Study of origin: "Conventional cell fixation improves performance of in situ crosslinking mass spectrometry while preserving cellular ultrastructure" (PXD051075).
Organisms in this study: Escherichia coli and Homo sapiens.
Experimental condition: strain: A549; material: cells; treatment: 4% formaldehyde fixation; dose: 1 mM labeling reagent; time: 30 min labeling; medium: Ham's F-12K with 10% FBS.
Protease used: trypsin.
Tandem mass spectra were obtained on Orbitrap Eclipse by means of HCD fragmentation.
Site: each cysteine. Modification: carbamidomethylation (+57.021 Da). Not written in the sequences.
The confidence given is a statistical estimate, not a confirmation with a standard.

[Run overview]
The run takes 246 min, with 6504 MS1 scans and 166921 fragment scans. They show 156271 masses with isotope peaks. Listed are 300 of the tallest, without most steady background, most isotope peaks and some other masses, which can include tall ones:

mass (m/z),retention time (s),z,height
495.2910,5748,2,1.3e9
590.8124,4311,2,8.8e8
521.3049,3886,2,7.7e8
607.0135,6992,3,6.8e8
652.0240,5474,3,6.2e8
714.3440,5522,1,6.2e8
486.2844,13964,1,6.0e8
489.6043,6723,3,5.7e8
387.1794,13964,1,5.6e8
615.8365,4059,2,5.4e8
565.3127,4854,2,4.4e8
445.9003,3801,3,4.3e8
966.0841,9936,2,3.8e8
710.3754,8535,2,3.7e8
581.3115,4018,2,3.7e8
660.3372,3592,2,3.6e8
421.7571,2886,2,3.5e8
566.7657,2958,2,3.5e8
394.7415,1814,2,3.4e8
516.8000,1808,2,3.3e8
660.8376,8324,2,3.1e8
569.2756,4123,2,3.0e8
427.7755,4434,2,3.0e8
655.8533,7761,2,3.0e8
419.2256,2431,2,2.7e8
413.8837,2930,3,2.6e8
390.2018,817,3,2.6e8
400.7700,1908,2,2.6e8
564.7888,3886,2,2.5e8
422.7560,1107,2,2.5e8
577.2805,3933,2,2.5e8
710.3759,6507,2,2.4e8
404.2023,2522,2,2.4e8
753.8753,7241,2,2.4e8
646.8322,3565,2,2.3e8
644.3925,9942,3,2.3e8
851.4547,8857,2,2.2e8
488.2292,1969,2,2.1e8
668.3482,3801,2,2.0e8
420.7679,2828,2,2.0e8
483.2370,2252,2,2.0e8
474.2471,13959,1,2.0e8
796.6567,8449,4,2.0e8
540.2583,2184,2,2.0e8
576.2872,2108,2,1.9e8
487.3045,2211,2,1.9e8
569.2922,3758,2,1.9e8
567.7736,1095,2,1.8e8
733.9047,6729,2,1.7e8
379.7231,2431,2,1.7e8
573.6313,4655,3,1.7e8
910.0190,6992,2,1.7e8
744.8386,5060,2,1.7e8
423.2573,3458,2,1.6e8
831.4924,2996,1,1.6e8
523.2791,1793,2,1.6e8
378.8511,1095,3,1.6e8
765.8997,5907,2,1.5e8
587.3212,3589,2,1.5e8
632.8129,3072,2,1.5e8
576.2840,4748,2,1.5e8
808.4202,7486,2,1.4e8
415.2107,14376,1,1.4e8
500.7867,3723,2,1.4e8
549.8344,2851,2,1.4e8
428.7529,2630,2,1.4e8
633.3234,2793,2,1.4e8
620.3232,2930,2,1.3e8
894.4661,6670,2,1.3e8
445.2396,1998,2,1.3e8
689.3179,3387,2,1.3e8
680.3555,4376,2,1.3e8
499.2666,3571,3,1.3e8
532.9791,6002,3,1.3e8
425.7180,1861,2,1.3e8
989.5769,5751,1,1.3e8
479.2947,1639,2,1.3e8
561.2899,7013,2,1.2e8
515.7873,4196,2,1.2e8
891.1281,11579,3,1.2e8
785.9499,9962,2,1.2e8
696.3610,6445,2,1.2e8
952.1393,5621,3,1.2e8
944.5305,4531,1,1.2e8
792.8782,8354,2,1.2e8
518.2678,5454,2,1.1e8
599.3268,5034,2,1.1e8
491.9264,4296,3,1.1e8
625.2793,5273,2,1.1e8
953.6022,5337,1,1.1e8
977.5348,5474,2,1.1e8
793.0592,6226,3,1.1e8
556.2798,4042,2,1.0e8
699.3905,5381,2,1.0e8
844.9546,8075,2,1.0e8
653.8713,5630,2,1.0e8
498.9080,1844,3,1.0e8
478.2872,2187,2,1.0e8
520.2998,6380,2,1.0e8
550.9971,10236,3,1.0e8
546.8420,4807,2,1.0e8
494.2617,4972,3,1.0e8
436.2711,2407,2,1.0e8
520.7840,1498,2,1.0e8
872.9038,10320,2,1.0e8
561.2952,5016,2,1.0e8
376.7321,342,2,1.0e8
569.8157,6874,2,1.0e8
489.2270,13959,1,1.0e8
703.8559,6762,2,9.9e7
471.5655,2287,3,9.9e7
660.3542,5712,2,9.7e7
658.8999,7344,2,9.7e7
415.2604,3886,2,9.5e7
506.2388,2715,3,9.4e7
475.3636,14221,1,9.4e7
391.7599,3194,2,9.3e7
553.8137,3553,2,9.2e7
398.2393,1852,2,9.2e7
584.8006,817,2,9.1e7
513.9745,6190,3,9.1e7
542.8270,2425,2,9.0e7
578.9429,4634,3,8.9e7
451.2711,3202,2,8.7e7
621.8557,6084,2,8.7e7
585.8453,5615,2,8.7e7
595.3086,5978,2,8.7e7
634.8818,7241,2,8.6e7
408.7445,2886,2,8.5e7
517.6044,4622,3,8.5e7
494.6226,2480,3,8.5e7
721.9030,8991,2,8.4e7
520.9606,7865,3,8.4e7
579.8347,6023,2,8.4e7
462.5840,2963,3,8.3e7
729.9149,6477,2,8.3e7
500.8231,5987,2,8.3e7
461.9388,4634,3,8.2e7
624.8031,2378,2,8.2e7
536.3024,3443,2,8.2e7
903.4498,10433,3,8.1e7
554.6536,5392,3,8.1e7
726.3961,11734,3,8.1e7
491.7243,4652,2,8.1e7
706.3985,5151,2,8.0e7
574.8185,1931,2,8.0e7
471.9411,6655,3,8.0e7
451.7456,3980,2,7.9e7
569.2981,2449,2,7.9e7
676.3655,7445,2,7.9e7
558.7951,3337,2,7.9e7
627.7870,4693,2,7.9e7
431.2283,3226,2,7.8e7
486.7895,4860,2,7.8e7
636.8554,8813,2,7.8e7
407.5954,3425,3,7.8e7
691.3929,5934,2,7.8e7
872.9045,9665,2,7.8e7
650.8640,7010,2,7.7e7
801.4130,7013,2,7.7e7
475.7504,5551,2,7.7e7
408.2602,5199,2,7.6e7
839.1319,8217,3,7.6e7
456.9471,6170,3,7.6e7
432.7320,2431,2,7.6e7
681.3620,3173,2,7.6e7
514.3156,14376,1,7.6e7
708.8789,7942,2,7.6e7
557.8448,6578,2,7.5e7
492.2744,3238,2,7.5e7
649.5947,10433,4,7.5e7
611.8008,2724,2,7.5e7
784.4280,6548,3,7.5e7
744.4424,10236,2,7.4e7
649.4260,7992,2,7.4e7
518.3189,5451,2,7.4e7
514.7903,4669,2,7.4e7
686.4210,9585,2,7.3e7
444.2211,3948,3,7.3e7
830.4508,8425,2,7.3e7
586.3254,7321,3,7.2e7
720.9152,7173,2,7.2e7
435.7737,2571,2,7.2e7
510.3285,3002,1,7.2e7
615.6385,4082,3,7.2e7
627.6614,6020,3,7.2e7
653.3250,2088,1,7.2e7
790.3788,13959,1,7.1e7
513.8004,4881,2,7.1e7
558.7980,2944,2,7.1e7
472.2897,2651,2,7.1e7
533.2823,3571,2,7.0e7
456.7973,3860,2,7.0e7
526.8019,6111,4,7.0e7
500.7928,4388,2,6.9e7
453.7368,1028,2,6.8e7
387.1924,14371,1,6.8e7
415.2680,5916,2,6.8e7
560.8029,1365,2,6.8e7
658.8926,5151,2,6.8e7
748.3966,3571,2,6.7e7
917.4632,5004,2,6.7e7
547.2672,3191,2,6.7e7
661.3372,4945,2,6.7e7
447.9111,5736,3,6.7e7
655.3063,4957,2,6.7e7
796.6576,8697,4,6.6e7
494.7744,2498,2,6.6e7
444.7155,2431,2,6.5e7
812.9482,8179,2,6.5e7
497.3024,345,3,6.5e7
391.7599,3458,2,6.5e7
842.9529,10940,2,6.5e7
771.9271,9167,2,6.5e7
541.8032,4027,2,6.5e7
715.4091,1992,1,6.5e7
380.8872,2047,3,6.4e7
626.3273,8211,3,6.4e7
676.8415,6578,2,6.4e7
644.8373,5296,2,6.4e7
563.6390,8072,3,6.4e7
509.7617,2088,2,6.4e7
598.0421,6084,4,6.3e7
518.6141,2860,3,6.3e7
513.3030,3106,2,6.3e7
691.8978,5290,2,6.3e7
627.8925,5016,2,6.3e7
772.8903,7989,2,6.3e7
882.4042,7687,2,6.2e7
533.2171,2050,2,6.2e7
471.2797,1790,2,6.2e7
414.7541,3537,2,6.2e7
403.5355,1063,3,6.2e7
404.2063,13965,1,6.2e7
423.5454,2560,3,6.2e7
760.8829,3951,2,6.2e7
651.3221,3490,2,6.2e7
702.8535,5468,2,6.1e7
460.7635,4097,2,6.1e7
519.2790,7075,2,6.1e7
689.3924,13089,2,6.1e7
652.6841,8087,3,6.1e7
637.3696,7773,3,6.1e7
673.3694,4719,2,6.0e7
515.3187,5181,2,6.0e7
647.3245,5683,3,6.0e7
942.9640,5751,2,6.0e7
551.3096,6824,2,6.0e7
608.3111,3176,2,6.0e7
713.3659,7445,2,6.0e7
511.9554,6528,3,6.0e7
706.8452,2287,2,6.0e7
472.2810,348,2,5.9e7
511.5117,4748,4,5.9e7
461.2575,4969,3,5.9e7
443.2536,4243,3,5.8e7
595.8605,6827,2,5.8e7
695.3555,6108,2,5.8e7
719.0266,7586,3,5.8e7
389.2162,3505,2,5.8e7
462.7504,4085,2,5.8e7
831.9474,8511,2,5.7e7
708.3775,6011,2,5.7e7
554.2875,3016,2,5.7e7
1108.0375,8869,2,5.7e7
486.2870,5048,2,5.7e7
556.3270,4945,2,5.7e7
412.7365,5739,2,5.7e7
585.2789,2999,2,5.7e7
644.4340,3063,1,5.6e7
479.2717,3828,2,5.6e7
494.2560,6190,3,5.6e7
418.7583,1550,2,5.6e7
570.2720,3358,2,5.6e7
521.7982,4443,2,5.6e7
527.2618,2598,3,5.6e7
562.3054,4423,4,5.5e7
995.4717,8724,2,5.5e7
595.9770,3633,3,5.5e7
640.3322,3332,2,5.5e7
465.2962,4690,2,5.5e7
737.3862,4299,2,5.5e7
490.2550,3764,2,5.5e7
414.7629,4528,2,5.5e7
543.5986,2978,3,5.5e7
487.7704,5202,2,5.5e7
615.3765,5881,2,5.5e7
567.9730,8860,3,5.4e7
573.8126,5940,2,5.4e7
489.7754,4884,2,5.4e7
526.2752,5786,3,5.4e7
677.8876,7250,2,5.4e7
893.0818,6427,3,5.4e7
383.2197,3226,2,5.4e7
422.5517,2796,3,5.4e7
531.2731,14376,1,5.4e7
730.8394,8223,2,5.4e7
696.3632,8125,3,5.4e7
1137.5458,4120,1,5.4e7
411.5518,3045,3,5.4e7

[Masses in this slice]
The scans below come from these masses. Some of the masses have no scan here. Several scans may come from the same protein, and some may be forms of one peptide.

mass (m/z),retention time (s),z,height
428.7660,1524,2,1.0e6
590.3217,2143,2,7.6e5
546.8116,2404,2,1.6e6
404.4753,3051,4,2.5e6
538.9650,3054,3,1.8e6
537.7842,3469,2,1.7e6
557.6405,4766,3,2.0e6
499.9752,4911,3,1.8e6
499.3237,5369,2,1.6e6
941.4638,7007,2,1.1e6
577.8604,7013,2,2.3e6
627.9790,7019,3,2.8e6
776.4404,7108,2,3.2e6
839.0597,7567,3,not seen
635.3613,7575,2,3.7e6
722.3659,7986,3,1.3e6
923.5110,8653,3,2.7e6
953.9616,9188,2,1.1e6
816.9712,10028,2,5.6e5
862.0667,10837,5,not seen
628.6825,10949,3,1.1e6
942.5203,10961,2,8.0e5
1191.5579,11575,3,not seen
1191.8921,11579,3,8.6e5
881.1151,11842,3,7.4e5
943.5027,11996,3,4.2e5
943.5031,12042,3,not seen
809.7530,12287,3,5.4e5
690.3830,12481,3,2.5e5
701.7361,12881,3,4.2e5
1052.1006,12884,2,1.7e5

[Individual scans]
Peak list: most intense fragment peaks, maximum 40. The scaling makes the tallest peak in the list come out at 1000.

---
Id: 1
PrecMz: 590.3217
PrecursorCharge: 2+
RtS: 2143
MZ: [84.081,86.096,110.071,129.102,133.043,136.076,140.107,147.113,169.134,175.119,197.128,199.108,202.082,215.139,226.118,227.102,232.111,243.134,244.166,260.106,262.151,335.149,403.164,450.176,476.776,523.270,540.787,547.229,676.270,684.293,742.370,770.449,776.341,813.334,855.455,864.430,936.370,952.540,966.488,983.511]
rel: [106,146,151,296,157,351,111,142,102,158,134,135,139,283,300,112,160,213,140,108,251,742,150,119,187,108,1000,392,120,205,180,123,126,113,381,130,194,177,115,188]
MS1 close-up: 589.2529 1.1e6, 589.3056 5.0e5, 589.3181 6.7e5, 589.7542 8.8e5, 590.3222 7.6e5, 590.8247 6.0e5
What each peak is: {"84.081": "K-NH3 immonium", "86.096": "L/I immonium", "110.071": "H immonium", "129.102": "y1-H2O", "147.113": "y1", "169.134": "a2", "197.128": "b2", "540.787": "y9(2+)", "742.370": "y6", "855.455": "y7", "966.488": "y8-NH3", "983.511": "y8"}
Candidate peptides: {"VPQIEVETHK": "very strong, 99%"}
Protein: Cytoplasmic dynein 1 heavy chain 1 (DYNC1H1, Q14204)

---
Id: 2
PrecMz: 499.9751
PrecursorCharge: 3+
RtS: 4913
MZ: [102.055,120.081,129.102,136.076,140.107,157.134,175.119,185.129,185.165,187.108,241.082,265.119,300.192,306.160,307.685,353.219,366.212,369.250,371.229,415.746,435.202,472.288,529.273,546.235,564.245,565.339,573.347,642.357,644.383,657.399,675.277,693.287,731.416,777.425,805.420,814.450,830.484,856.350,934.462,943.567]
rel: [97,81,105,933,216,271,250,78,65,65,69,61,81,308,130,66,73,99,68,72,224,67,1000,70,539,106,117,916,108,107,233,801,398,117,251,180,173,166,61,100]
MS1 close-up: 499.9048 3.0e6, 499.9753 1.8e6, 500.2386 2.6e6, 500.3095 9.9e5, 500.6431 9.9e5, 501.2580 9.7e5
What each peak is: {"157.134": "a2", "175.119": "y1", "185.129": "b2", "300.192": "SVL internal", "353.219": "K(prop)SV-H2O internal", "366.212": "y7(2+)", "369.250": "b3", "371.229": "K(prop)SV internal", "415.746": "y8(2+)", "472.288": "y9(2+)", "565.339": "y11(2+)", "573.347": "y5", "644.383": "y6", "657.399": "y12(2+)", "731.416": "y7", "830.484": "y8", "943.567": "y9"}
Candidate peptides: {"ALK(prop)SVLVSAGNVKR": "strong, 90%"}
Protein: Cytoplasmic dynein 1 heavy chain 1 (DYNC1H1, Q14204)

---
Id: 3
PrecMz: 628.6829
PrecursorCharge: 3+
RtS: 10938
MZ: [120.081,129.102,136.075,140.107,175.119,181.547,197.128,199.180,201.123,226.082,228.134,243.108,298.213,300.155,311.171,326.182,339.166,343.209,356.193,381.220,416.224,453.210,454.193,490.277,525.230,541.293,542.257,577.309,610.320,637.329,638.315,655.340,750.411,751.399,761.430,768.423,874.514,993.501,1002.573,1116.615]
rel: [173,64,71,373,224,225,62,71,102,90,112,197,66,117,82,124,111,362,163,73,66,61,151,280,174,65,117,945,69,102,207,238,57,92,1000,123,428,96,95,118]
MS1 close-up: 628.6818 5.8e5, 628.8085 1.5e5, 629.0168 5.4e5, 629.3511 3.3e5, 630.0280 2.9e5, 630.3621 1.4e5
What each peak is: {"120.081": "F immonium", "175.119": "y1", "226.082": "b2-NH3", "228.134": "NL internal", "243.108": "b2", "298.213": "LK(prop) internal", "300.155": "LDA internal", "326.182": "y3-NH3", "339.166": "b3-NH3", "343.209": "y3", "356.193": "b3", "381.220": "y6(2+)", "453.210": "b4-H2O", "454.193": "b4-NH3", "490.277": "y4", "525.230": "b5-NH3", "542.257": "b5", "577.309": "y5", "637.329": "b6-H2O", "638.315": "b6-NH3", "655.340": "b6", "750.411": "b7-H2O", "751.399": "b7-NH3", "761.430": "y6", "768.423": "b7", "874.514": "y7", "993.501": "b9-NH3", "1002.573": "y8", "1116.615": "y9"}
Candidate peptides: {"QNLDALLNQLK(prop)SFPAR": "strong, 90%"}
Protein: Cytoplasmic dynein 1 heavy chain 1 (DYNC1H1, Q14204)

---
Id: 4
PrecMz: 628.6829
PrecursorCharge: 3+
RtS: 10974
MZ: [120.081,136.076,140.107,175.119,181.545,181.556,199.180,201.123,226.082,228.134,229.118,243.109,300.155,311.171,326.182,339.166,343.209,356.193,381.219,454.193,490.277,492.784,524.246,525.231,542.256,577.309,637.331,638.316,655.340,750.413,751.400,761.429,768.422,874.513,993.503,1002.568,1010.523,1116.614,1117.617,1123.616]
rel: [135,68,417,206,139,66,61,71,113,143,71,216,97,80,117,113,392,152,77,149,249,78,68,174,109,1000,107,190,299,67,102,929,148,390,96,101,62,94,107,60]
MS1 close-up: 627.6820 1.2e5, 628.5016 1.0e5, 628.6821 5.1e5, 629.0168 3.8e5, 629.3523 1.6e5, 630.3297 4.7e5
Same precursor as scan 3. The peaks in common include that scan's y3, y4, y5, y6, y6(2+), y7, y8 and y9.
What each peak is: {"120.081": "F immonium", "175.119": "y1", "201.123": "LD-CO internal", "226.082": "b2-NH3", "228.134": "NL internal", "229.118": "LD internal", "243.109": "b2", "300.155": "LDA internal", "326.182": "y3-NH3", "339.166": "b3-NH3", "343.209": "y3", "356.193": "b3", "381.219": "y6(2+)", "454.193": "b4-NH3", "490.277": "y4", "492.784": "y8-H2O(2+)", "524.246": "b5-H2O", "525.231": "b5-NH3", "542.256": "b5", "577.309": "y5", "637.331": "b6-H2O", "638.316": "b6-NH3", "655.340": "b6", "750.413": "b7-H2O", "751.400": "b7-NH3", "761.429": "y6", "768.422": "b7", "874.513": "y7", "993.503": "b9-NH3", "1002.568": "y8", "1010.523": "b9", "1116.614": "y9", "1117.617": "y9 M+1", "1123.616": "b10"}
Candidate peptides: {"QNLDALLNQLK(prop)SFPAR": "strong, 90%"}
Protein: Cytoplasmic dynein 1 heavy chain 1 (DYNC1H1, Q14204)

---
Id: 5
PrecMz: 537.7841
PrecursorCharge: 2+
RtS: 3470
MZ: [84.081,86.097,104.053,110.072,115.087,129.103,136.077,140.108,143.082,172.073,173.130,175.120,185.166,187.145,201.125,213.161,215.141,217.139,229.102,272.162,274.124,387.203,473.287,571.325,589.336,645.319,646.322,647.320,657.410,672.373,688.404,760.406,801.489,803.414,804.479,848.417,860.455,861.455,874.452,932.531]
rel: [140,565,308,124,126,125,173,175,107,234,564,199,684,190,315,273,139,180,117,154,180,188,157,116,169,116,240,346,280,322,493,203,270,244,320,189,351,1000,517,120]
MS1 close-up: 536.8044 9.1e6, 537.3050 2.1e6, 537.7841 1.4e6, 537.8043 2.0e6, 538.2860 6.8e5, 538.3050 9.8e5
What each peak is: {"86.097": "L/I immonium", "104.053": "M immonium", "173.130": "a2", "175.120": "y1", "201.125": "b2", "272.162": "b3", "387.203": "y3", "571.325": "y4", "672.373": "y5", "803.414": "y6", "874.452": "y7"}
Candidate peptides: {"SLAMTK(prop)PDR": "strong, 90%"}
Protein: Cytoplasmic dynein 1 heavy chain 1 (DYNC1H1, Q14204)

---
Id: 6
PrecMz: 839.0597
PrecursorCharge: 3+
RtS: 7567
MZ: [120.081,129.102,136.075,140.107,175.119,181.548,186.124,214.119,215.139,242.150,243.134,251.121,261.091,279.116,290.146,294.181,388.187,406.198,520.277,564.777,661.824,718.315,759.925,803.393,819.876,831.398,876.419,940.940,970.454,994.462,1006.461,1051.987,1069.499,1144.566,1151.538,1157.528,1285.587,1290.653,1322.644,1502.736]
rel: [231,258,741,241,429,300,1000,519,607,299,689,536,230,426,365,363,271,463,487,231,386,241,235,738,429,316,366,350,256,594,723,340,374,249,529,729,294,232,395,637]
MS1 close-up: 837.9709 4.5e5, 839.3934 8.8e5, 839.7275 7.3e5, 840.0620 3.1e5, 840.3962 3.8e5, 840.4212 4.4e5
What each peak is: {"120.081": "F immonium", "136.075": "Y immonium", "175.119": "y1", "186.124": "a2", "214.119": "b2", "970.454": "y16(2+)", "1051.987": "y17(2+)", "1151.538": "y19(2+)", "1290.653": "y10", "1502.736": "y12"}
Candidate peptides: {"NVAQYN(deam)ANHPDFPMQIEQLER": "weak, 45%", "NVAQYNAN(deam)HPDFPMQIEQLER": "weak, 40%"}
Protein: Cytoplasmic dynein 1 heavy chain 1 (DYNC1H1, Q14204)

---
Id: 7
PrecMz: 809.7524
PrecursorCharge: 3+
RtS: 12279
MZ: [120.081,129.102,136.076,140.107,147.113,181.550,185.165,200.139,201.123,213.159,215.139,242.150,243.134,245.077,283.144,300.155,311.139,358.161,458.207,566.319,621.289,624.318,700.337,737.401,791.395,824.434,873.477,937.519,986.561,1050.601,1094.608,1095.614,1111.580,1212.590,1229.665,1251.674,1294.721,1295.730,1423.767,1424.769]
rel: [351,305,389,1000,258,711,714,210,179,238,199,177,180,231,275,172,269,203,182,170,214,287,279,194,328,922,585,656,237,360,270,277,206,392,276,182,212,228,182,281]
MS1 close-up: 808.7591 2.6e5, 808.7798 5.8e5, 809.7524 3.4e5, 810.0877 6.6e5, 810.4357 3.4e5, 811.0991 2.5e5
What each peak is: {"120.081": "F immonium", "129.102": "y1-H2O", "136.076": "Y immonium", "147.113": "y1", "200.139": "y2-H2O", "201.123": "y2-NH3", "283.144": "a2", "311.139": "b2", "358.161": "EDL internal", "458.207": "b3", "873.477": "y8", "986.561": "y9"}
Candidate peptides: {"FYFVGDEDLLEIIGNSK(prop)NVAK": "very weak, 30%"}
Protein: Cytoplasmic dynein 1 heavy chain 1 (DYNC1H1, Q14204), if the peptide is right

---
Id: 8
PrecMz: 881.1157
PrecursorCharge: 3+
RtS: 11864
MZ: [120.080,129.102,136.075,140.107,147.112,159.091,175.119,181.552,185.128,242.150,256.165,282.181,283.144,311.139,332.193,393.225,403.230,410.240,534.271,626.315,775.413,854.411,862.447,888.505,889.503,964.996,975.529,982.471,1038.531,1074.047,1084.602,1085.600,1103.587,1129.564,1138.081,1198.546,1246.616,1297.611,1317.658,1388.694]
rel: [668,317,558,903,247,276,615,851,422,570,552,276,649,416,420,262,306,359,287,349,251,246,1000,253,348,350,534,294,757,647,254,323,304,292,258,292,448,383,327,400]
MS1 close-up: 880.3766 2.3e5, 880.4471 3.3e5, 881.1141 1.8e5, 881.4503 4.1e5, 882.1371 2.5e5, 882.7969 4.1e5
What each peak is: {"120.080": "F immonium", "129.102": "y1-H2O", "136.075": "Y immonium", "147.112": "y1", "283.144": "a2", "311.139": "b2", "332.193": "y3", "403.230": "y4", "410.240": "PK(prop)Q internal", "534.271": "y5", "626.315": "PK(prop)QTD internal", "775.413": "y7", "854.411": "b6", "862.447": "y8", "975.529": "y9", "982.471": "b7", "1103.587": "y10", "1198.546": "b9", "1297.611": "b10"}
Candidate peptides: {"FYFDPK(prop)QTDVLQQLSIQMANAK": "moderate, 75%"}
Protein: Cytoplasmic dynein 1 heavy chain 1 (DYNC1H1, Q14204), if the peptide is right

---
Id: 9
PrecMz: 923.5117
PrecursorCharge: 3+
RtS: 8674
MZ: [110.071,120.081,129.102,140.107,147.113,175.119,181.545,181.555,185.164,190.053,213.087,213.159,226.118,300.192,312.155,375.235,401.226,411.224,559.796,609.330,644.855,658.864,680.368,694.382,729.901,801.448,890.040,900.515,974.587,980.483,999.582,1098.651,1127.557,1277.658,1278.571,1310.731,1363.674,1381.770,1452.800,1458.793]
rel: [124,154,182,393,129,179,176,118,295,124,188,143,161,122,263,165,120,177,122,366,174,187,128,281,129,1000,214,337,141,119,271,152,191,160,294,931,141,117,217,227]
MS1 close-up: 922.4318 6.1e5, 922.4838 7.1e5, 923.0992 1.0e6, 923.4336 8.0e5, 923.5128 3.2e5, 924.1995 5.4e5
What each peak is: {"110.071": "H immonium", "175.119": "y1", "213.087": "PD internal", "226.118": "PQ internal", "312.155": "PDV internal", "375.235": "y3", "401.226": "y7(2+)", "411.224": "PDVV internal", "609.330": "b10(2+)", "658.864": "b11(2+)", "694.382": "b12(2+)", "729.901": "b13(2+)", "801.448": "y7", "900.515": "y8", "999.582": "y9", "1098.651": "y10", "1310.731": "y12", "1381.770": "y13", "1452.800": "y14", "1458.793": "b13"}
Candidate peptides: {"VPQIEVETHK(prop)VAAPDVVVPTLDTVR": "very weak, 25%"}
Protein: Cytoplasmic dynein 1 heavy chain 1 (DYNC1H1, Q14204), if the peptide is right

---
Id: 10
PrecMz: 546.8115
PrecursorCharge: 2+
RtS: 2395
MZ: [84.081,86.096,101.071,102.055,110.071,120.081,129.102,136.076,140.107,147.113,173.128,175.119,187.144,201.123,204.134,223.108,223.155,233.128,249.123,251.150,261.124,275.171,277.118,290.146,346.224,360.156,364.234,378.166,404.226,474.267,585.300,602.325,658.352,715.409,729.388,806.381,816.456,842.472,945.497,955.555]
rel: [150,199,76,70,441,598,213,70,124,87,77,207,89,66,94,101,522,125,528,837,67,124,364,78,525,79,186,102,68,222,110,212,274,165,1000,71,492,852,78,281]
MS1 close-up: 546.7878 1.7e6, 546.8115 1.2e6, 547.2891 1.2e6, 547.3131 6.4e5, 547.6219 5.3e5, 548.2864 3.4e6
What each peak is: {"86.096": "L/I immonium", "101.071": "Q immonium", "102.055": "E immonium", "110.071": "H immonium", "175.119": "y1", "223.155": "a2", "251.150": "b2", "346.224": "b3-H2O", "364.234": "b3", "404.226": "y3", "729.388": "y6", "842.472": "y7", "955.555": "y8"}
Candidate peptides: {"HLLPVETQR": "very strong, 99%"}
Protein: Cytoplasmic dynein 1 heavy chain 1 (DYNC1H1, Q14204)
Likely interfering peptide: FETLQAQAGK (2+), giving y1 147.113, y2 204.134, y3 275.171, b2 277.118, b3 378.166, y5 474.267, y6 602.325, y7 715.409, y8 816.456, y9 945.497

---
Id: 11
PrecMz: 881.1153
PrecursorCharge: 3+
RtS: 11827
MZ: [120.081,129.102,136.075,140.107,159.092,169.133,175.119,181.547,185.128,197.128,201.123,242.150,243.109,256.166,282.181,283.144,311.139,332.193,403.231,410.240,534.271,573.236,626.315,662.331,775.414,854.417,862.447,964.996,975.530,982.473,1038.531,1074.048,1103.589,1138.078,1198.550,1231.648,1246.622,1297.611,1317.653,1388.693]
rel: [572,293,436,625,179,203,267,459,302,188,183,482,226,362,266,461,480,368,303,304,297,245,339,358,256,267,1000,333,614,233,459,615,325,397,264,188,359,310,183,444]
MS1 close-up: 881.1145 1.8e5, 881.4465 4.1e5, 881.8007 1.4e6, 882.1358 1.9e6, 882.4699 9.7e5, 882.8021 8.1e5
What each peak is: {"120.081": "F immonium", "129.102": "y1-H2O", "136.075": "Y immonium", "201.123": "y2-NH3", "242.150": "LQ internal", "282.181": "PK(prop) internal", "283.144": "a2", "311.139": "b2", "332.193": "y3", "403.231": "y4", "410.240": "PK(prop)Q internal", "534.271": "y5", "573.236": "b4", "626.315": "PK(prop)QTD internal", "662.331": "y6", "775.414": "y7", "854.417": "b6", "862.447": "y8", "975.530": "y9", "982.473": "b7", "1103.589": "y10", "1198.550": "b9", "1231.648": "y11", "1297.611": "b10"}
Candidate peptides: {"FYFDPK(prop)QTDVLQQLSIQMANAK": "strong, 90%"}
Protein: Cytoplasmic dynein 1 heavy chain 1 (DYNC1H1, Q14204)

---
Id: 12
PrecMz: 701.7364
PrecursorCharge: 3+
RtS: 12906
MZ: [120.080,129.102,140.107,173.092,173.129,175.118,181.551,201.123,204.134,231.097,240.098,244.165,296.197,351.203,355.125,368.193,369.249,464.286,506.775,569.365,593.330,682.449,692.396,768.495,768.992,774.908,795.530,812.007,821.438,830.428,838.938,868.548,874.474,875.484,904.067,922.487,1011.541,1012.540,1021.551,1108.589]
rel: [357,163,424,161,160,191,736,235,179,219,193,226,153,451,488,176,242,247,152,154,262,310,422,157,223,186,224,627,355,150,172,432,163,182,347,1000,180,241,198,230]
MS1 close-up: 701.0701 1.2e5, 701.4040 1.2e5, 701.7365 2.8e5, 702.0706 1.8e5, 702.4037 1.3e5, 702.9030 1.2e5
What each peak is: {"120.080": "F immonium", "129.102": "y1-H2O", "173.129": "a2", "201.123": "b2", "204.134": "y2", "231.097": "TE internal", "296.197": "b3-H2O", "351.203": "y3", "369.249": "LAK(prop) internal", "464.286": "y4", "569.365": "b5", "593.330": "y5", "682.449": "b6", "692.396": "y6", "795.530": "b7", "821.438": "y7", "922.487": "y8", "1021.551": "y9", "1108.589": "y10"}
Candidate peptides: {"VTLAK(prop)LLAESVTEVEIFGK": "strong, 90%"}
Protein: Cytoplasmic dynein 1 heavy chain 1 (DYNC1H1, Q14204)

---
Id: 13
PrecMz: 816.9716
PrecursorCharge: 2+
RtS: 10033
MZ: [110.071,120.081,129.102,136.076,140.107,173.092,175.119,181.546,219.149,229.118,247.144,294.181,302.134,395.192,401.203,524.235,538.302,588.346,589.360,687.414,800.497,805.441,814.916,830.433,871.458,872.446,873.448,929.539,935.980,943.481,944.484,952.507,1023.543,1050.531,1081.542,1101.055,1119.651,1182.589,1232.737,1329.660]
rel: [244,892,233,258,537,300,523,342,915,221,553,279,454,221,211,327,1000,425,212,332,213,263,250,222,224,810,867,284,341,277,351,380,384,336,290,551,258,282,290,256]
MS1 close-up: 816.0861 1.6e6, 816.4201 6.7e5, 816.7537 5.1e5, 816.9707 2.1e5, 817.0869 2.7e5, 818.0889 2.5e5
What each peak is: {"120.081": "F immonium", "129.102": "y1-H2O", "173.092": "b2", "294.181": "y2", "302.134": "b3", "401.203": "b4", "538.302": "y4", "1119.651": "y9", "1232.737": "y10"}
Candidate peptides: {"TAEVLANK(prop)IVPFFK": "weak, 40%"}
Protein: Cytoplasmic dynein 1 heavy chain 1 (DYNC1H1, Q14204), if the peptide is right

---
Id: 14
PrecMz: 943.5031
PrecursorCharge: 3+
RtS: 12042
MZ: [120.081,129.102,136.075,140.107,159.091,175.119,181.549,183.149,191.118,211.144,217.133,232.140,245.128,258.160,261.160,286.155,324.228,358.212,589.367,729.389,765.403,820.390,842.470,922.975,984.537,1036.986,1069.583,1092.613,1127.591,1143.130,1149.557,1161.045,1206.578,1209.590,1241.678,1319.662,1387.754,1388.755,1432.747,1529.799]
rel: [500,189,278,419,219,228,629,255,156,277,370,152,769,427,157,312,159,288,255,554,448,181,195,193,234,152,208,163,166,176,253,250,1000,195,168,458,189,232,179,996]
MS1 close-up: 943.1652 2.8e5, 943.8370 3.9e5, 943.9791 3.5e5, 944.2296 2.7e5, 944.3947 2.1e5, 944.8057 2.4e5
What each peak is: {"120.081": "F immonium", "136.075": "Y immonium", "159.091": "W immonium", "175.119": "y1", "258.160": "a2", "286.155": "b2", "324.228": "LLP internal", "729.389": "y6", "842.470": "y7", "984.537": "y17(2+)", "1069.583": "y19(2+)", "1092.613": "y9"}
Candidate peptides: {"WVYLEGIFTGSADIK(prop)HLLPVETQR": "very weak, 30%"}
Protein: Cytoplasmic dynein 1 heavy chain 1 (DYNC1H1, Q14204), if the peptide is right

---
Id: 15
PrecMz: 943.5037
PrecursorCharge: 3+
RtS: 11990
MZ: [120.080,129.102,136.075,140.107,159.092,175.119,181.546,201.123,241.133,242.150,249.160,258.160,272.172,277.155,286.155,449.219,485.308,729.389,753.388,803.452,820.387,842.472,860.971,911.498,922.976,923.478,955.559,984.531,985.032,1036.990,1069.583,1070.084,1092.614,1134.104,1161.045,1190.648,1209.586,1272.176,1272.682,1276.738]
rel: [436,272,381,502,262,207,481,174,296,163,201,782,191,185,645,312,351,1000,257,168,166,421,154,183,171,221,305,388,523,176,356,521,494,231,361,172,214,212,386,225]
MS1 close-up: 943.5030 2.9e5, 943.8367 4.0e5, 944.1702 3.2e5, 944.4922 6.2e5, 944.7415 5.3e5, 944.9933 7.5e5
What each peak is: {"120.080": "F immonium", "136.075": "Y immonium", "159.092": "W immonium", "175.119": "y1", "249.160": "YL-CO internal", "258.160": "a2", "277.155": "YL internal", "286.155": "b2", "449.219": "b3", "729.389": "y6", "842.472": "y7", "955.559": "y8", "984.531": "y17(2+)", "985.032": "y17(2+) M+1", "1069.583": "y19(2+)", "1070.084": "y19(2+) M+1", "1092.614": "y9", "1134.104": "y20(2+)", "1190.648": "y21(2+)", "1272.176": "y22(2+)", "1272.682": "y22(2+) M+1", "1276.738": "y10"}
Candidate peptides: {"WVYLEGIFTGSADIK(prop)HLLPVETQR": "weak, 40%"}
Protein: Cytoplasmic dynein 1 heavy chain 1 (DYNC1H1, Q14204), if the peptide is right

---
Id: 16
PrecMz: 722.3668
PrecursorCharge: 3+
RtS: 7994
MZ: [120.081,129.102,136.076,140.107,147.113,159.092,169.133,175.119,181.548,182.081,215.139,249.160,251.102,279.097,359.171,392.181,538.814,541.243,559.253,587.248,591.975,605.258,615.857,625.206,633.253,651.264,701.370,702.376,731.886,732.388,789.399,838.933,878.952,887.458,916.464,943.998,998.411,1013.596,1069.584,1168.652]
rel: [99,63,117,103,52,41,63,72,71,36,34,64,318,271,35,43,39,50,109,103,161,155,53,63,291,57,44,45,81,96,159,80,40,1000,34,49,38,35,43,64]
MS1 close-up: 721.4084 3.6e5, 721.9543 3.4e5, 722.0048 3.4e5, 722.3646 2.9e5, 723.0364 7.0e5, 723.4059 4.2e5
What each peak is: {"136.076": "Y immonium", "175.119": "y1", "251.102": "a2", "279.097": "b2", "392.181": "b3", "538.814": "y8(2+)", "591.975": "y14(3+)", "731.886": "y11(2+)", "732.388": "y11(2+) M+1", "789.399": "y12(2+)", "838.933": "y13(2+)", "878.952": "y14-NH3(2+)", "887.458": "y14(2+)", "943.998": "y15(2+)"}
Candidate peptides: {"DYIPVDQEELRDYVK(prop)AR": "very weak, 35%"}
Protein: Cytoplasmic dynein 1 heavy chain 1 (DYNC1H1, Q14204), if the peptide is right

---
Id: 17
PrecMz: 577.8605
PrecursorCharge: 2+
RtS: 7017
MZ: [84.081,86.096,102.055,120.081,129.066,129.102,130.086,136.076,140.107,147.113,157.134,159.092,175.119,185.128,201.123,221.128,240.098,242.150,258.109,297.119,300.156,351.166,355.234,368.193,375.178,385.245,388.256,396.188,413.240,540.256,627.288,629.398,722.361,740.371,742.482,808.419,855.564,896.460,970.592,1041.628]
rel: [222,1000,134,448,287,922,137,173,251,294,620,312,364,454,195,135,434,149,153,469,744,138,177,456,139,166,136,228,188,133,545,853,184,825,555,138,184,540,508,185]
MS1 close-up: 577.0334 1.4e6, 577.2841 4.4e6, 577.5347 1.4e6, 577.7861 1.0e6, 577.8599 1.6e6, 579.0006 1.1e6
What each peak is: {"84.081": "K-NH3 immonium", "86.096": "L/I immonium", "129.102": "y1-H2O", "130.086": "y1-NH3", "147.113": "y1", "157.134": "a2", "185.128": "b2", "242.150": "GK(prop) internal", "300.156": "b3", "355.234": "LGK(prop) internal", "385.245": "a4", "388.256": "y3", "413.240": "b4", "629.398": "y5", "742.482": "y6", "855.564": "y7", "970.592": "y8", "1041.628": "y9"}
Candidate peptides: {"LADLLGK(prop)IQK": "strong, 90%"}
Protein: Cytoplasmic dynein 1 heavy chain 1 (DYNC1H1, Q14204)

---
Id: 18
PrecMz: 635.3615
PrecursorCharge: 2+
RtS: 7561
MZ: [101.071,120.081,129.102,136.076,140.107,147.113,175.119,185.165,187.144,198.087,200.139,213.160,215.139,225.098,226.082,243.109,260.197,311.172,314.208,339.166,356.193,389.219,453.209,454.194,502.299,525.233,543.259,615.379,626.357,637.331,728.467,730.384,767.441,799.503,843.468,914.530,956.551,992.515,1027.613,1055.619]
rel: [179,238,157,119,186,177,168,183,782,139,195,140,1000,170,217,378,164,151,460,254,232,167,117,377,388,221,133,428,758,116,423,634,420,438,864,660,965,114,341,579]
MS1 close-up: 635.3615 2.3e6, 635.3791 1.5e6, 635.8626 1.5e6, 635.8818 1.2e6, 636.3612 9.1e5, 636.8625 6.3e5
Against scan 3, this peptide measures about 614.32 Da lighter. Recurring here: that scan's b2 and b3. Moved by the same mass: that scan's y6 to 147.113 (y1 here), y7 to 260.197 (y2 here), y9 to 502.299 (y4 here).
What each peak is: {"101.071": "a1", "129.102": "y1-H2O", "147.113": "y1", "225.098": "b2-H2O", "226.082": "b2-NH3", "243.109": "b2", "260.197": "y2", "339.166": "b3-NH3", "356.193": "b3", "453.209": "b4-H2O", "454.194": "b4-NH3", "502.299": "y4", "525.233": "b5-NH3", "615.379": "y5", "626.357": "parent-H2O(2+)", "637.331": "b6-H2O", "728.467": "y6", "799.503": "y7", "914.530": "y8", "992.515": "b9-H2O", "1027.613": "y9"}
Candidate peptides: {"QNLDALLNQLK": "very strong, 99%"}
Protein: Cytoplasmic dynein 1 heavy chain 1 (DYNC1H1, Q14204)

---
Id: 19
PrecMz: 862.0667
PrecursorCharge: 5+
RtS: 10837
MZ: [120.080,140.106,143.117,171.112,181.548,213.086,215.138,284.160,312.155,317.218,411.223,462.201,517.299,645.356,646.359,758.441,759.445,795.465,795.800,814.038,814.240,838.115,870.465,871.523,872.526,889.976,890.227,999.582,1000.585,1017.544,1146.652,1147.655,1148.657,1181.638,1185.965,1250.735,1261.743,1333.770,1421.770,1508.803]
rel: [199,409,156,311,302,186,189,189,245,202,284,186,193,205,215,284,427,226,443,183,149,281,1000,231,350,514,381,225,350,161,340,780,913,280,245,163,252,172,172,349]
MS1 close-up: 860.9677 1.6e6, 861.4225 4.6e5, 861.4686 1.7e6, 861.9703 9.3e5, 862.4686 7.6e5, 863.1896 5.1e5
What each peak is: {"143.117": "a2", "171.112": "b2", "646.359": "y13-H2O(2+)", "758.441": "b15-H2O(2+)", "1181.638": "y12", "1185.965": "y32(3+)", "1421.770": "b26-H2O(2+)"}
Candidate peptides: {"VAAPDVVVPTLDTVRHEALLYTWLAEHKPLVLCGPPGSGK": "weak, 60%"}
Protein: Cytoplasmic dynein 1 heavy chain 1 (DYNC1H1, Q14204), if the peptide is right
Likely interfering peptide: ITSCIFQLLQEAGIK (2+), giving b2 215.138, y3 317.218, b4 462.201, y5 517.299, y6 645.356, y8 871.523, y9 999.582, y10 1146.652

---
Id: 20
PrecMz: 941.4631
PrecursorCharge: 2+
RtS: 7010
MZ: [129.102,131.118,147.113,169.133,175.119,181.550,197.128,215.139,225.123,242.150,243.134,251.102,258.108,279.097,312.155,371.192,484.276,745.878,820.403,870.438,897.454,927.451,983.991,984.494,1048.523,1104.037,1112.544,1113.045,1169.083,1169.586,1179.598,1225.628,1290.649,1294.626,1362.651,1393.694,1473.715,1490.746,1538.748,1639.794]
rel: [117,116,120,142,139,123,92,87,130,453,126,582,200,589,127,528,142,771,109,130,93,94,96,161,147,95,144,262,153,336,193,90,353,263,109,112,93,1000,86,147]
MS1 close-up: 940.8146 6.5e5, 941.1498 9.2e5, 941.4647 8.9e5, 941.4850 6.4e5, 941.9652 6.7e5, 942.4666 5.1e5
What each peak is: {"129.102": "y1-H2O", "147.113": "y1", "169.133": "PV-CO internal", "197.128": "PV internal", "215.139": "EL-CO internal", "225.123": "EL-H2O internal", "243.134": "EL internal", "251.102": "a2", "258.108": "QE internal", "279.097": "b2", "312.155": "PVD internal", "745.878": "y12(2+)", "1179.598": "y9", "1294.626": "y10", "1393.694": "y11", "1473.715": "y12-NH3", "1490.746": "y12"}
Candidate peptides: {"DYIPVDQEELRDYVK": "strong, 90%"}
Protein: Cytoplasmic dynein 1 heavy chain 1 (DYNC1H1, Q14204)

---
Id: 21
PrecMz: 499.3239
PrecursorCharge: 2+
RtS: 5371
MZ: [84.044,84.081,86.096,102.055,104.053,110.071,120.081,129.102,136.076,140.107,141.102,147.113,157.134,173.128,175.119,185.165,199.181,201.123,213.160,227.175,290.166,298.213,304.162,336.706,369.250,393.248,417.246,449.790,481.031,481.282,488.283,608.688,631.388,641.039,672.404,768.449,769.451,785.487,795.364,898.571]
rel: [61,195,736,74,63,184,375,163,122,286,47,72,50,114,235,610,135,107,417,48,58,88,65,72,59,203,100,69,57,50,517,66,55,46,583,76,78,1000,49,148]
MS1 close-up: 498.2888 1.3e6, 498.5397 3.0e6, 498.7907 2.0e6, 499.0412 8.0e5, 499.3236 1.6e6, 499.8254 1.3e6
What each peak is: {"84.044": "E-H2O immonium", "86.096": "L/I immonium", "102.055": "E immonium", "175.119": "y1", "185.165": "a2", "199.181": "LL-CO internal", "213.160": "b2", "227.175": "LL internal", "298.213": "LK(prop) internal", "304.162": "y2", "336.706": "y5(2+)", "369.250": "LK(prop)A internal", "393.248": "y6(2+)", "417.246": "y3", "449.790": "y7(2+)", "488.283": "y4", "672.404": "y5", "785.487": "y6", "898.571": "y7"}
Candidate peptides: {"VLLK(prop)ALER": "strong, 90%"}
Protein: Cytoplasmic dynein 1 heavy chain 1 (DYNC1H1, Q14204)

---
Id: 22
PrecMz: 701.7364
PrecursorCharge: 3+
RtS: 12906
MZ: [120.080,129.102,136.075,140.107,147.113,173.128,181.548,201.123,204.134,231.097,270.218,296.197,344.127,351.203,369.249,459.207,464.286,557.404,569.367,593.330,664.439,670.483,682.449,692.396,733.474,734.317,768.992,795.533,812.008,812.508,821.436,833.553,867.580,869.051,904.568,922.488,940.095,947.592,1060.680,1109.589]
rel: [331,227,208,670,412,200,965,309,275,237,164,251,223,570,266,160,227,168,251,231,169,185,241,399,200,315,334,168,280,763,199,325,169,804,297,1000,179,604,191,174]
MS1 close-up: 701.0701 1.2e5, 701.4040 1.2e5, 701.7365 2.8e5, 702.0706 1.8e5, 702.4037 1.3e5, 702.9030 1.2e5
The same precursor as scan 12 and at about the same time. Shared peaks include that scan's b7, y2, y3, y4, y5, y6, y7 and y8.
What each peak is: {"120.080": "F immonium", "129.102": "y1-H2O", "147.113": "y1", "173.128": "a2", "201.123": "b2", "204.134": "y2", "296.197": "b3-H2O", "351.203": "y3", "369.249": "LAK(prop) internal", "459.207": "TEVE internal", "464.286": "y4", "569.367": "b5", "593.330": "y5", "664.439": "b6-H2O", "682.449": "b6", "692.396": "y6", "795.533": "b7", "821.436": "y7", "922.488": "y8"}
Candidate peptides: {"VTLAK(prop)LLAESVTEVEIFGK": "strong, 90%"}
Protein: Cytoplasmic dynein 1 heavy chain 1 (DYNC1H1, Q14204)

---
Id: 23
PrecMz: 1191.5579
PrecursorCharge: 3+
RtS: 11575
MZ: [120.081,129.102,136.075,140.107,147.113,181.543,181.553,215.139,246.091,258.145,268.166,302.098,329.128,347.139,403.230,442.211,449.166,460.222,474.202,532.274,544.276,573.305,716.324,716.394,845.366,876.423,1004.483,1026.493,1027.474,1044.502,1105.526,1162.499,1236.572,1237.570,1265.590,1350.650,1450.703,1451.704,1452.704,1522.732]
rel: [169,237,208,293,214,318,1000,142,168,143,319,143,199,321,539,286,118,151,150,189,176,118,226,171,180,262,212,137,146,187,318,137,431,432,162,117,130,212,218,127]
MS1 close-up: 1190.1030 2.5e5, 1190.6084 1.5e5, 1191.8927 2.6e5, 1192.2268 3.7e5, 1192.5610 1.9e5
What each peak is: {"120.081": "F immonium", "129.102": "y1-H2O", "136.075": "Y immonium", "147.113": "y1", "215.139": "TL internal", "246.091": "b2", "258.145": "y2-NH3", "268.166": "PGL internal", "302.098": "N(deam)GE internal", "329.128": "b3-H2O", "347.139": "b3", "403.230": "y4", "442.211": "b4-H2O", "449.166": "FEGD internal", "460.222": "b4", "474.202": "CK(prop)E internal", "532.274": "y5", "544.276": "PGLFE internal", "573.305": "b5", "716.394": "y6", "876.423": "y7", "1004.483": "y8", "1026.493": "b10-H2O", "1027.474": "b10-NH3", "1044.502": "b10", "1105.526": "y9", "1236.572": "y10", "1237.570": "y10 M+1", "1450.703": "y12", "1451.704": "y12 M+1", "1452.704": "y12 M+2"}
Candidate peptides: {"MNTLLAN(deam)GEVPGLFEGDEYATLMTQCK(prop)EGAQK": "weak, 40%"}
Protein: Cytoplasmic dynein 1 heavy chain 1 (DYNC1H1, Q14204), if the peptide is right

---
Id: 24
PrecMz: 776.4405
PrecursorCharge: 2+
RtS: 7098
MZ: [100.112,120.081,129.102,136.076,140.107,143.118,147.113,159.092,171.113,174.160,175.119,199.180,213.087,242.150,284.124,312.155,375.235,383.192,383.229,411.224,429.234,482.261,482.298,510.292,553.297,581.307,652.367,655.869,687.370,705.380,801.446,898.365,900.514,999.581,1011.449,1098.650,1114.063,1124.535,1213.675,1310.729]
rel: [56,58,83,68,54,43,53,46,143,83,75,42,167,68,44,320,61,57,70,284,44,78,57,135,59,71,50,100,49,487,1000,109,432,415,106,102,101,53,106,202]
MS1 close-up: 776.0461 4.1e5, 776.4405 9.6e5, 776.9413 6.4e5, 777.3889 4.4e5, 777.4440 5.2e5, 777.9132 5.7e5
What each peak is: {"143.118": "a2", "171.113": "b2", "175.119": "y1", "213.087": "PD internal", "242.150": "b3", "284.124": "APD internal", "312.155": "PDV internal", "375.235": "y3", "383.192": "APDV internal", "411.224": "PDVV internal", "429.234": "LDTV internal", "510.292": "PDVVV internal", "553.297": "b6", "652.367": "b7", "655.869": "y12(2+)", "687.370": "y6-NH3", "801.446": "y7", "900.514": "y8", "999.581": "y9", "1098.650": "y10", "1213.675": "y11", "1310.729": "y12"}
Candidate peptides: {"VAAPDVVVPTLDTVR": "very strong, 99%"}
Protein: Cytoplasmic dynein 1 heavy chain 1 (DYNC1H1, Q14204)

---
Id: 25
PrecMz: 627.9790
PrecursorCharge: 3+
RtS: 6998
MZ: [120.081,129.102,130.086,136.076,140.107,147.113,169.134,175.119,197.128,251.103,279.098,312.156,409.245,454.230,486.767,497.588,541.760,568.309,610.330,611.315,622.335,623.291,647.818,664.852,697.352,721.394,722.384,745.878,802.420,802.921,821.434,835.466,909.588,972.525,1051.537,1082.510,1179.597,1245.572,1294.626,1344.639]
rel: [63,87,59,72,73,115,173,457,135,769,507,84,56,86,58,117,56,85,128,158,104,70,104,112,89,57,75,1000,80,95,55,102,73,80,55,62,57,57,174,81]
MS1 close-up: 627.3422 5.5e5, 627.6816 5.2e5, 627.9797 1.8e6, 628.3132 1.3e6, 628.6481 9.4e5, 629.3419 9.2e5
The same neutral mass as scan 20, in a different charge state and at about the same time. The peaks in common include that scan's b2, y1, y9, y10 and y12(2+).
What each peak is: {"129.102": "y1-H2O", "130.086": "y1-NH3", "136.076": "Y immonium", "147.113": "y1", "169.134": "PV-CO internal", "197.128": "PV internal", "251.103": "a2", "279.098": "b2", "312.156": "PVD internal", "409.245": "y3", "497.588": "y12(3+)", "647.818": "y10(2+)", "697.352": "y11(2+)", "745.878": "y12(2+)", "802.420": "y13(2+)", "802.921": "y13(2+) M+1", "1051.537": "y8", "1179.597": "y9", "1294.626": "y10"}
Candidate peptides: {"DYIPVDQEELRDYVK": "very strong, 99%"}
Protein: Cytoplasmic dynein 1 heavy chain 1 (DYNC1H1, Q14204)

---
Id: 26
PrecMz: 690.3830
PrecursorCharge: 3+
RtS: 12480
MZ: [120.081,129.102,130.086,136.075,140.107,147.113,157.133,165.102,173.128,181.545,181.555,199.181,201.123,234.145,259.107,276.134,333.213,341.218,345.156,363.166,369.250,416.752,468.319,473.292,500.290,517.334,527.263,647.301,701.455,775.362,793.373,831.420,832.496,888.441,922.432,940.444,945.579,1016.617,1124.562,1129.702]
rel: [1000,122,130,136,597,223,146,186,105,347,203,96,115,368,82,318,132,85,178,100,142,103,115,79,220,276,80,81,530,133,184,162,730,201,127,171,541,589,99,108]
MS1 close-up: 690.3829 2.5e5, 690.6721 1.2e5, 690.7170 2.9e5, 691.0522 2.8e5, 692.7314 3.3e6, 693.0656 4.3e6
What each peak is: {"120.081": "F immonium", "129.102": "y1-H2O", "130.086": "y1-NH3", "147.113": "y1", "173.128": "SI-CO internal", "201.123": "SI internal", "234.145": "y2", "259.107": "b2-NH3", "276.134": "b2", "333.213": "y3", "345.156": "b3-H2O", "363.166": "b3", "369.250": "K(prop)K(prop) internal", "416.752": "y6(2+)", "468.319": "K(prop)K(prop)V internal", "473.292": "y7(2+)", "500.290": "MK(prop)K(prop) internal", "517.334": "y4", "647.301": "b6-NH3", "701.455": "y5", "775.362": "b7-H2O", "793.373": "b7", "832.496": "y6", "922.432": "b8-H2O", "940.444": "b8", "945.579": "y7", "1016.617": "y8", "1124.562": "b10", "1129.702": "y9"}
Candidate peptides: {"FQSISTEFLALMK(prop)K(prop)VSK": "strong, 90%"}
Protein: Cytoplasmic dynein 1 heavy chain 1 (DYNC1H1, Q14204)

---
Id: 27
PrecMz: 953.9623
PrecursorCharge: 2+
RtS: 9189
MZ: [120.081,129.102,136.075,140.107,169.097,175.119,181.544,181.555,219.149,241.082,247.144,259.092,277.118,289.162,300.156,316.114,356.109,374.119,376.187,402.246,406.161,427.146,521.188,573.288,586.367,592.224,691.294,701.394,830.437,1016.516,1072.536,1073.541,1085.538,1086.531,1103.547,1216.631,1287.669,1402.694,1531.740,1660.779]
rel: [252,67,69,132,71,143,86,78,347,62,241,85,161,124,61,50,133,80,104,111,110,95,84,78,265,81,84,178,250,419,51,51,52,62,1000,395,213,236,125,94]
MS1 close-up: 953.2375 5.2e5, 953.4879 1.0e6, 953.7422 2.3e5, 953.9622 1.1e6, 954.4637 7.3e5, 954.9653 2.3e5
What each peak is: {"120.081": "F immonium", "175.119": "y1", "219.149": "a2", "241.082": "EE-H2O internal", "247.144": "b2", "259.092": "EE internal", "277.118": "FE internal", "289.162": "y2", "300.156": "DK(prop) internal", "316.114": "EDA internal", "356.109": "EED-H2O internal", "374.119": "EED internal", "376.187": "b3", "402.246": "y3", "406.161": "FEE internal", "521.188": "FEED internal", "586.367": "y4", "691.294": "b6", "701.394": "y5", "830.437": "y6", "1016.516": "y7", "1085.538": "y8-H2O", "1086.531": "y8-NH3", "1103.547": "y8", "1216.631": "y9", "1287.669": "y10", "1402.694": "y11", "1531.740": "y12", "1660.779": "y13"}
Candidate peptides: {"VFEEDALSWEDK(prop)LNR": "strong, 90%"}
Protein: Cytoplasmic dynein 1 heavy chain 1 (DYNC1H1, Q14204)

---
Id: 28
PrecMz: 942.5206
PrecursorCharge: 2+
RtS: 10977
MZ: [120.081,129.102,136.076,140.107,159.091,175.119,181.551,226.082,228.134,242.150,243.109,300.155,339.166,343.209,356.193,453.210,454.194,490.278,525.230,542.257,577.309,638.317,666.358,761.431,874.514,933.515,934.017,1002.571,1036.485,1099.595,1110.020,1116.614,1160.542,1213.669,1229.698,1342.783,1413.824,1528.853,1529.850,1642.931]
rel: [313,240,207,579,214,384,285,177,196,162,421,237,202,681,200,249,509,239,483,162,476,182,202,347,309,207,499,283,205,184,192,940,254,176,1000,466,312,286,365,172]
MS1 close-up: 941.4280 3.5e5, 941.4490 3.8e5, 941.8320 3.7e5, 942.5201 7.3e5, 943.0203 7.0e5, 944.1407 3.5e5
Same neutral mass as scan 3, at another charge. The peaks in common include that scan's y1, y3, y4, y5, y6, y7, y8 and y9.
What each peak is: {"120.081": "F immonium", "175.119": "y1", "226.082": "b2-NH3", "228.134": "NL internal", "242.150": "QL internal", "243.109": "b2", "300.155": "LDA internal", "339.166": "b3-NH3", "343.209": "y3", "356.193": "b3", "453.210": "b4-H2O", "454.194": "b4-NH3", "490.278": "y4", "525.230": "b5-NH3", "542.257": "b5", "577.309": "y5", "638.317": "b6-NH3", "761.431": "y6", "874.514": "y7", "933.515": "parent-H2O(2+)", "1002.571": "y8", "1099.595": "y9-NH3", "1116.614": "y9", "1229.698": "y10", "1342.783": "y11", "1413.824": "y12", "1528.853": "y13", "1529.850": "y13 M+1"}
Candidate peptides: {"QNLDALLNQLK(prop)SFPAR": "strong, 90%"}
Protein: Cytoplasmic dynein 1 heavy chain 1 (DYNC1H1, Q14204)

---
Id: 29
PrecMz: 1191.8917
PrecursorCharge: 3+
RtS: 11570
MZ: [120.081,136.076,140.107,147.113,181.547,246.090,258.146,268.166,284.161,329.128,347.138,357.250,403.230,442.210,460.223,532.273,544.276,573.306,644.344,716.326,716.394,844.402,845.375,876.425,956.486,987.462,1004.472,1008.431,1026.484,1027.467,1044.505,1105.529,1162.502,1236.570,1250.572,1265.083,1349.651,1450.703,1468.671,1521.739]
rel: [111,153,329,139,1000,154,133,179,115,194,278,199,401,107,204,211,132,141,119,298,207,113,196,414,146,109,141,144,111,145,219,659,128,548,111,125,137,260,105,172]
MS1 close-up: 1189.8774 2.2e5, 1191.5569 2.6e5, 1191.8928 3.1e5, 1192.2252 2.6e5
What each peak is: {"120.081": "F immonium", "136.076": "Y immonium", "147.113": "y1", "246.090": "b2", "258.146": "y2-NH3", "268.166": "PGL internal", "329.128": "b3-H2O", "347.138": "b3", "403.230": "y4", "442.210": "b4-H2O", "460.223": "b4", "532.273": "y5", "544.276": "PGLFE internal", "573.306": "b5", "644.344": "b6", "716.394": "y6", "876.425": "y7", "987.462": "y8-NH3", "1026.484": "b10-H2O", "1027.467": "b10-NH3", "1044.505": "b10", "1105.529": "y9", "1236.570": "y10", "1265.083": "y22(2+)", "1349.651": "y11", "1450.703": "y12", "1521.739": "y13"}
Candidate peptides: {"MNTLLAN(deam)GEVPGLFEGDEYATLMTQCK(prop)EGAQK selected as M+1": "strong, 90%"}
Protein: Cytoplasmic dynein 1 heavy chain 1 (DYNC1H1, Q14204)

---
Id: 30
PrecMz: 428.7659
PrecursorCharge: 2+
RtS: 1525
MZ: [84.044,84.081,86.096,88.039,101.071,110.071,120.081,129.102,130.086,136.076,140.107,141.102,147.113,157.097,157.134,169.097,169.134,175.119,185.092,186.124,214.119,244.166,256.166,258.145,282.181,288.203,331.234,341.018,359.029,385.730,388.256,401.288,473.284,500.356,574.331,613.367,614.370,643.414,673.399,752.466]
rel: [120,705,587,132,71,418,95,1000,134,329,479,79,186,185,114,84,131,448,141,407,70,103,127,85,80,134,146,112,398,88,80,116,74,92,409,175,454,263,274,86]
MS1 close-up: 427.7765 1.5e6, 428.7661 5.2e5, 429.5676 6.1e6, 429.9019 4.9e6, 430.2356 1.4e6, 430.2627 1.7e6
What each peak is: {"84.044": "Q-NH3 immonium", "84.081": "K-NH3 immonium", "86.096": "L/I immonium", "101.071": "Q immonium", "129.102": "y1-H2O", "130.086": "y1-NH3", "147.113": "y1", "186.124": "a2", "214.119": "b2", "258.145": "y2-NH3", "388.256": "y3", "643.414": "y5"}
Candidate peptides: {"NVAK(prop)LQK": "very weak, 30%"}
Protein: Cytoplasmic dynein 1 heavy chain 1 (DYNC1H1, Q14204), if the peptide is right

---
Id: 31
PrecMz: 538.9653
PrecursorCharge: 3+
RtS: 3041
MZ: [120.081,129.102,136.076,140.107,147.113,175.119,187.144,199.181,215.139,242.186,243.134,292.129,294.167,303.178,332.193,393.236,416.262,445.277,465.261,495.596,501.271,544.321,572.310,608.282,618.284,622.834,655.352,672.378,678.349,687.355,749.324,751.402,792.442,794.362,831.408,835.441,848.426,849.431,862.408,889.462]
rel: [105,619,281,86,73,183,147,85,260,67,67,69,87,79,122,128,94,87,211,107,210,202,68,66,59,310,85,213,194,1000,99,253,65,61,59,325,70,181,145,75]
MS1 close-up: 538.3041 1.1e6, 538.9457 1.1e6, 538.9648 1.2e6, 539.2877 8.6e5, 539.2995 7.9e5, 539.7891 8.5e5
What each peak is: {"175.119": "y1", "242.186": "b2", "465.261": "y7(2+)", "501.271": "y12(3+)", "572.310": "y9(2+)", "622.834": "y10(2+)", "678.349": "y11-H2O(2+)", "687.355": "y11(2+)", "751.402": "y12(2+)"}
Candidate peptides: {"IKETVDQVEELRR": "very strong, 99%"}
Protein: Cytoplasmic dynein 1 heavy chain 1 (DYNC1H1, Q14204)
Likely interfering peptide: RHVFGESDELIGQK (3+), giving y1 147.113, b2 294.167, y3 332.193, b3 393.236, y4 445.277, y8 889.462

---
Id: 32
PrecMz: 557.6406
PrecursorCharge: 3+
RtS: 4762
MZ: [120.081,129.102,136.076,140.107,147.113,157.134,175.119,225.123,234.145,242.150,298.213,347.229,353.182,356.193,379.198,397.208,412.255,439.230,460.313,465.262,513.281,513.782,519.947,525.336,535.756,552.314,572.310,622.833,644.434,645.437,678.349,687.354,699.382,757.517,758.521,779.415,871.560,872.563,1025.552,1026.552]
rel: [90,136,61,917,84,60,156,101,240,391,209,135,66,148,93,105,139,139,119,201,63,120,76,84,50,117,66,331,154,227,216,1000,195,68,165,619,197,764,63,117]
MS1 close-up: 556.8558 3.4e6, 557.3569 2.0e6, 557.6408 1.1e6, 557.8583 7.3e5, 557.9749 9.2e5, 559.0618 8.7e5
Against scan 31, this peptide measures about 56.03 Da heavier. The peaks in common include that scan's y1, y7(2+), y9(2+), y10(2+) and y11(2+). Shifted by that mass, divided by the ion's charge: scan 31's b2 to 298.213, y12(2+) to 779.415, y12(3+) to 519.947.
What each peak is: {"175.119": "y1", "298.213": "b2", "465.262": "y7(2+)", "519.947": "y12(3+)", "572.310": "y9(2+)", "622.833": "y10(2+)", "678.349": "y11-H2O(2+)", "687.354": "y11(2+)", "779.415": "y12(2+)"}
Candidate peptides: {"IK(prop)ETVDQVEELRR": "strong, 90%"}
Protein: Cytoplasmic dynein 1 heavy chain 1 (DYNC1H1, Q14204)

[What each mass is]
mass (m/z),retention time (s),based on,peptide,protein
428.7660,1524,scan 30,NVAK(prop)LQK (only a guess),"DYNC1H1, if the peptide is right"
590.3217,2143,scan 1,VPQIEVETHK,DYNC1H1
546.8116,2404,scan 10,HLLPVETQR,DYNC1H1
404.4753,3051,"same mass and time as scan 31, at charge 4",IKETVDQVEELRR,DYNC1H1
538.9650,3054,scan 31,IKETVDQVEELRR,DYNC1H1
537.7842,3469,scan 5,SLAMTK(prop)PDR,DYNC1H1
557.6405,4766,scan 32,IK(prop)ETVDQVEELRR,DYNC1H1
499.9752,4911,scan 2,ALK(prop)SVLVSAGNVKR,DYNC1H1
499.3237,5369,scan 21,VLLK(prop)ALER,DYNC1H1
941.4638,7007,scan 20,DYIPVDQEELRDYVK,DYNC1H1
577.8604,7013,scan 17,LADLLGK(prop)IQK,DYNC1H1
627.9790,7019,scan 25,DYIPVDQEELRDYVK,DYNC1H1
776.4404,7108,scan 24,VAAPDVVVPTLDTVR,DYNC1H1
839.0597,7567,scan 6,NVAQYN(deam)ANHPDFPMQIEQLER (site uncertain),DYNC1H1
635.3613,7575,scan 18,QNLDALLNQLK,DYNC1H1
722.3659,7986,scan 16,DYIPVDQEELRDYVK(prop)AR (only a guess),"DYNC1H1, if the peptide is right"
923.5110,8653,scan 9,VPQIEVETHK(prop)VAAPDVVVPTLDTVR (only a guess),"DYNC1H1, if the peptide is right"
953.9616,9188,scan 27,VFEEDALSWEDK(prop)LNR,DYNC1H1
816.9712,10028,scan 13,TAEVLANK(prop)IVPFFK (only a guess),"DYNC1H1, if the peptide is right"
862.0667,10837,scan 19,VAAPDVVVPTLDTVRHEALLYTWLAEHKPLVLCGPPGSGK (uncertain),"DYNC1H1, if the peptide is right"
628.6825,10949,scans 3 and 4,QNLDALLNQLK(prop)SFPAR,DYNC1H1
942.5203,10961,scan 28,QNLDALLNQLK(prop)SFPAR,DYNC1H1
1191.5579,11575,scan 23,MNTLLAN(deam)GEVPGLFEGDEYATLMTQCK(prop)EGAQK (only a guess),"DYNC1H1, if the peptide is right"
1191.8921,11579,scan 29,MNTLLAN(deam)GEVPGLFEGDEYATLMTQCK(prop)EGAQK selected as M+1,DYNC1H1
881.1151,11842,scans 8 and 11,FYFDPK(prop)QTDVLQQLSIQMANAK,DYNC1H1
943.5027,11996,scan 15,WVYLEGIFTGSADIK(prop)HLLPVETQR (only a guess),"DYNC1H1, if the peptide is right"
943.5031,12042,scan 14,WVYLEGIFTGSADIK(prop)HLLPVETQR (only a guess),"DYNC1H1, if the peptide is right"
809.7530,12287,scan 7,FYFVGDEDLLEIIGNSK(prop)NVAK (only a guess),"DYNC1H1, if the peptide is right"
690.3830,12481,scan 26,FQSISTEFLALMK(prop)K(prop)VSK,DYNC1H1
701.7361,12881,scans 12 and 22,VTLAK(prop)LLAESVTEVEIFGK,DYNC1H1
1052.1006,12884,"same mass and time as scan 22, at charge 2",VTLAK(prop)LLAESVTEVEIFGK,DYNC1H1

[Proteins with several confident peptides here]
- Scans 1, 2, 3, 4, 5, 6, 10, 11, 12, 17, 18, 20, 21, 22, 24, 25, 26, 27, 28, 29, 31 and 32: 17 peptides of Cytoplasmic dynein 1 heavy chain 1 (DYNC1H1, Q14204). These scans cover residues 1361-1376, 1515-1529, 1559-1584, 1604-1613, 1711-1729, 1844-1865, 2038-2046, 2092-2105, 2236-2243, 2468-2488, 2552-2576, 2880-2894, 3008-3039 and 3208-3220 of its 4646 residues. Scans 7, 8, 9, 13, 14, 15, 16, 19, 23 and 30 may belong here too.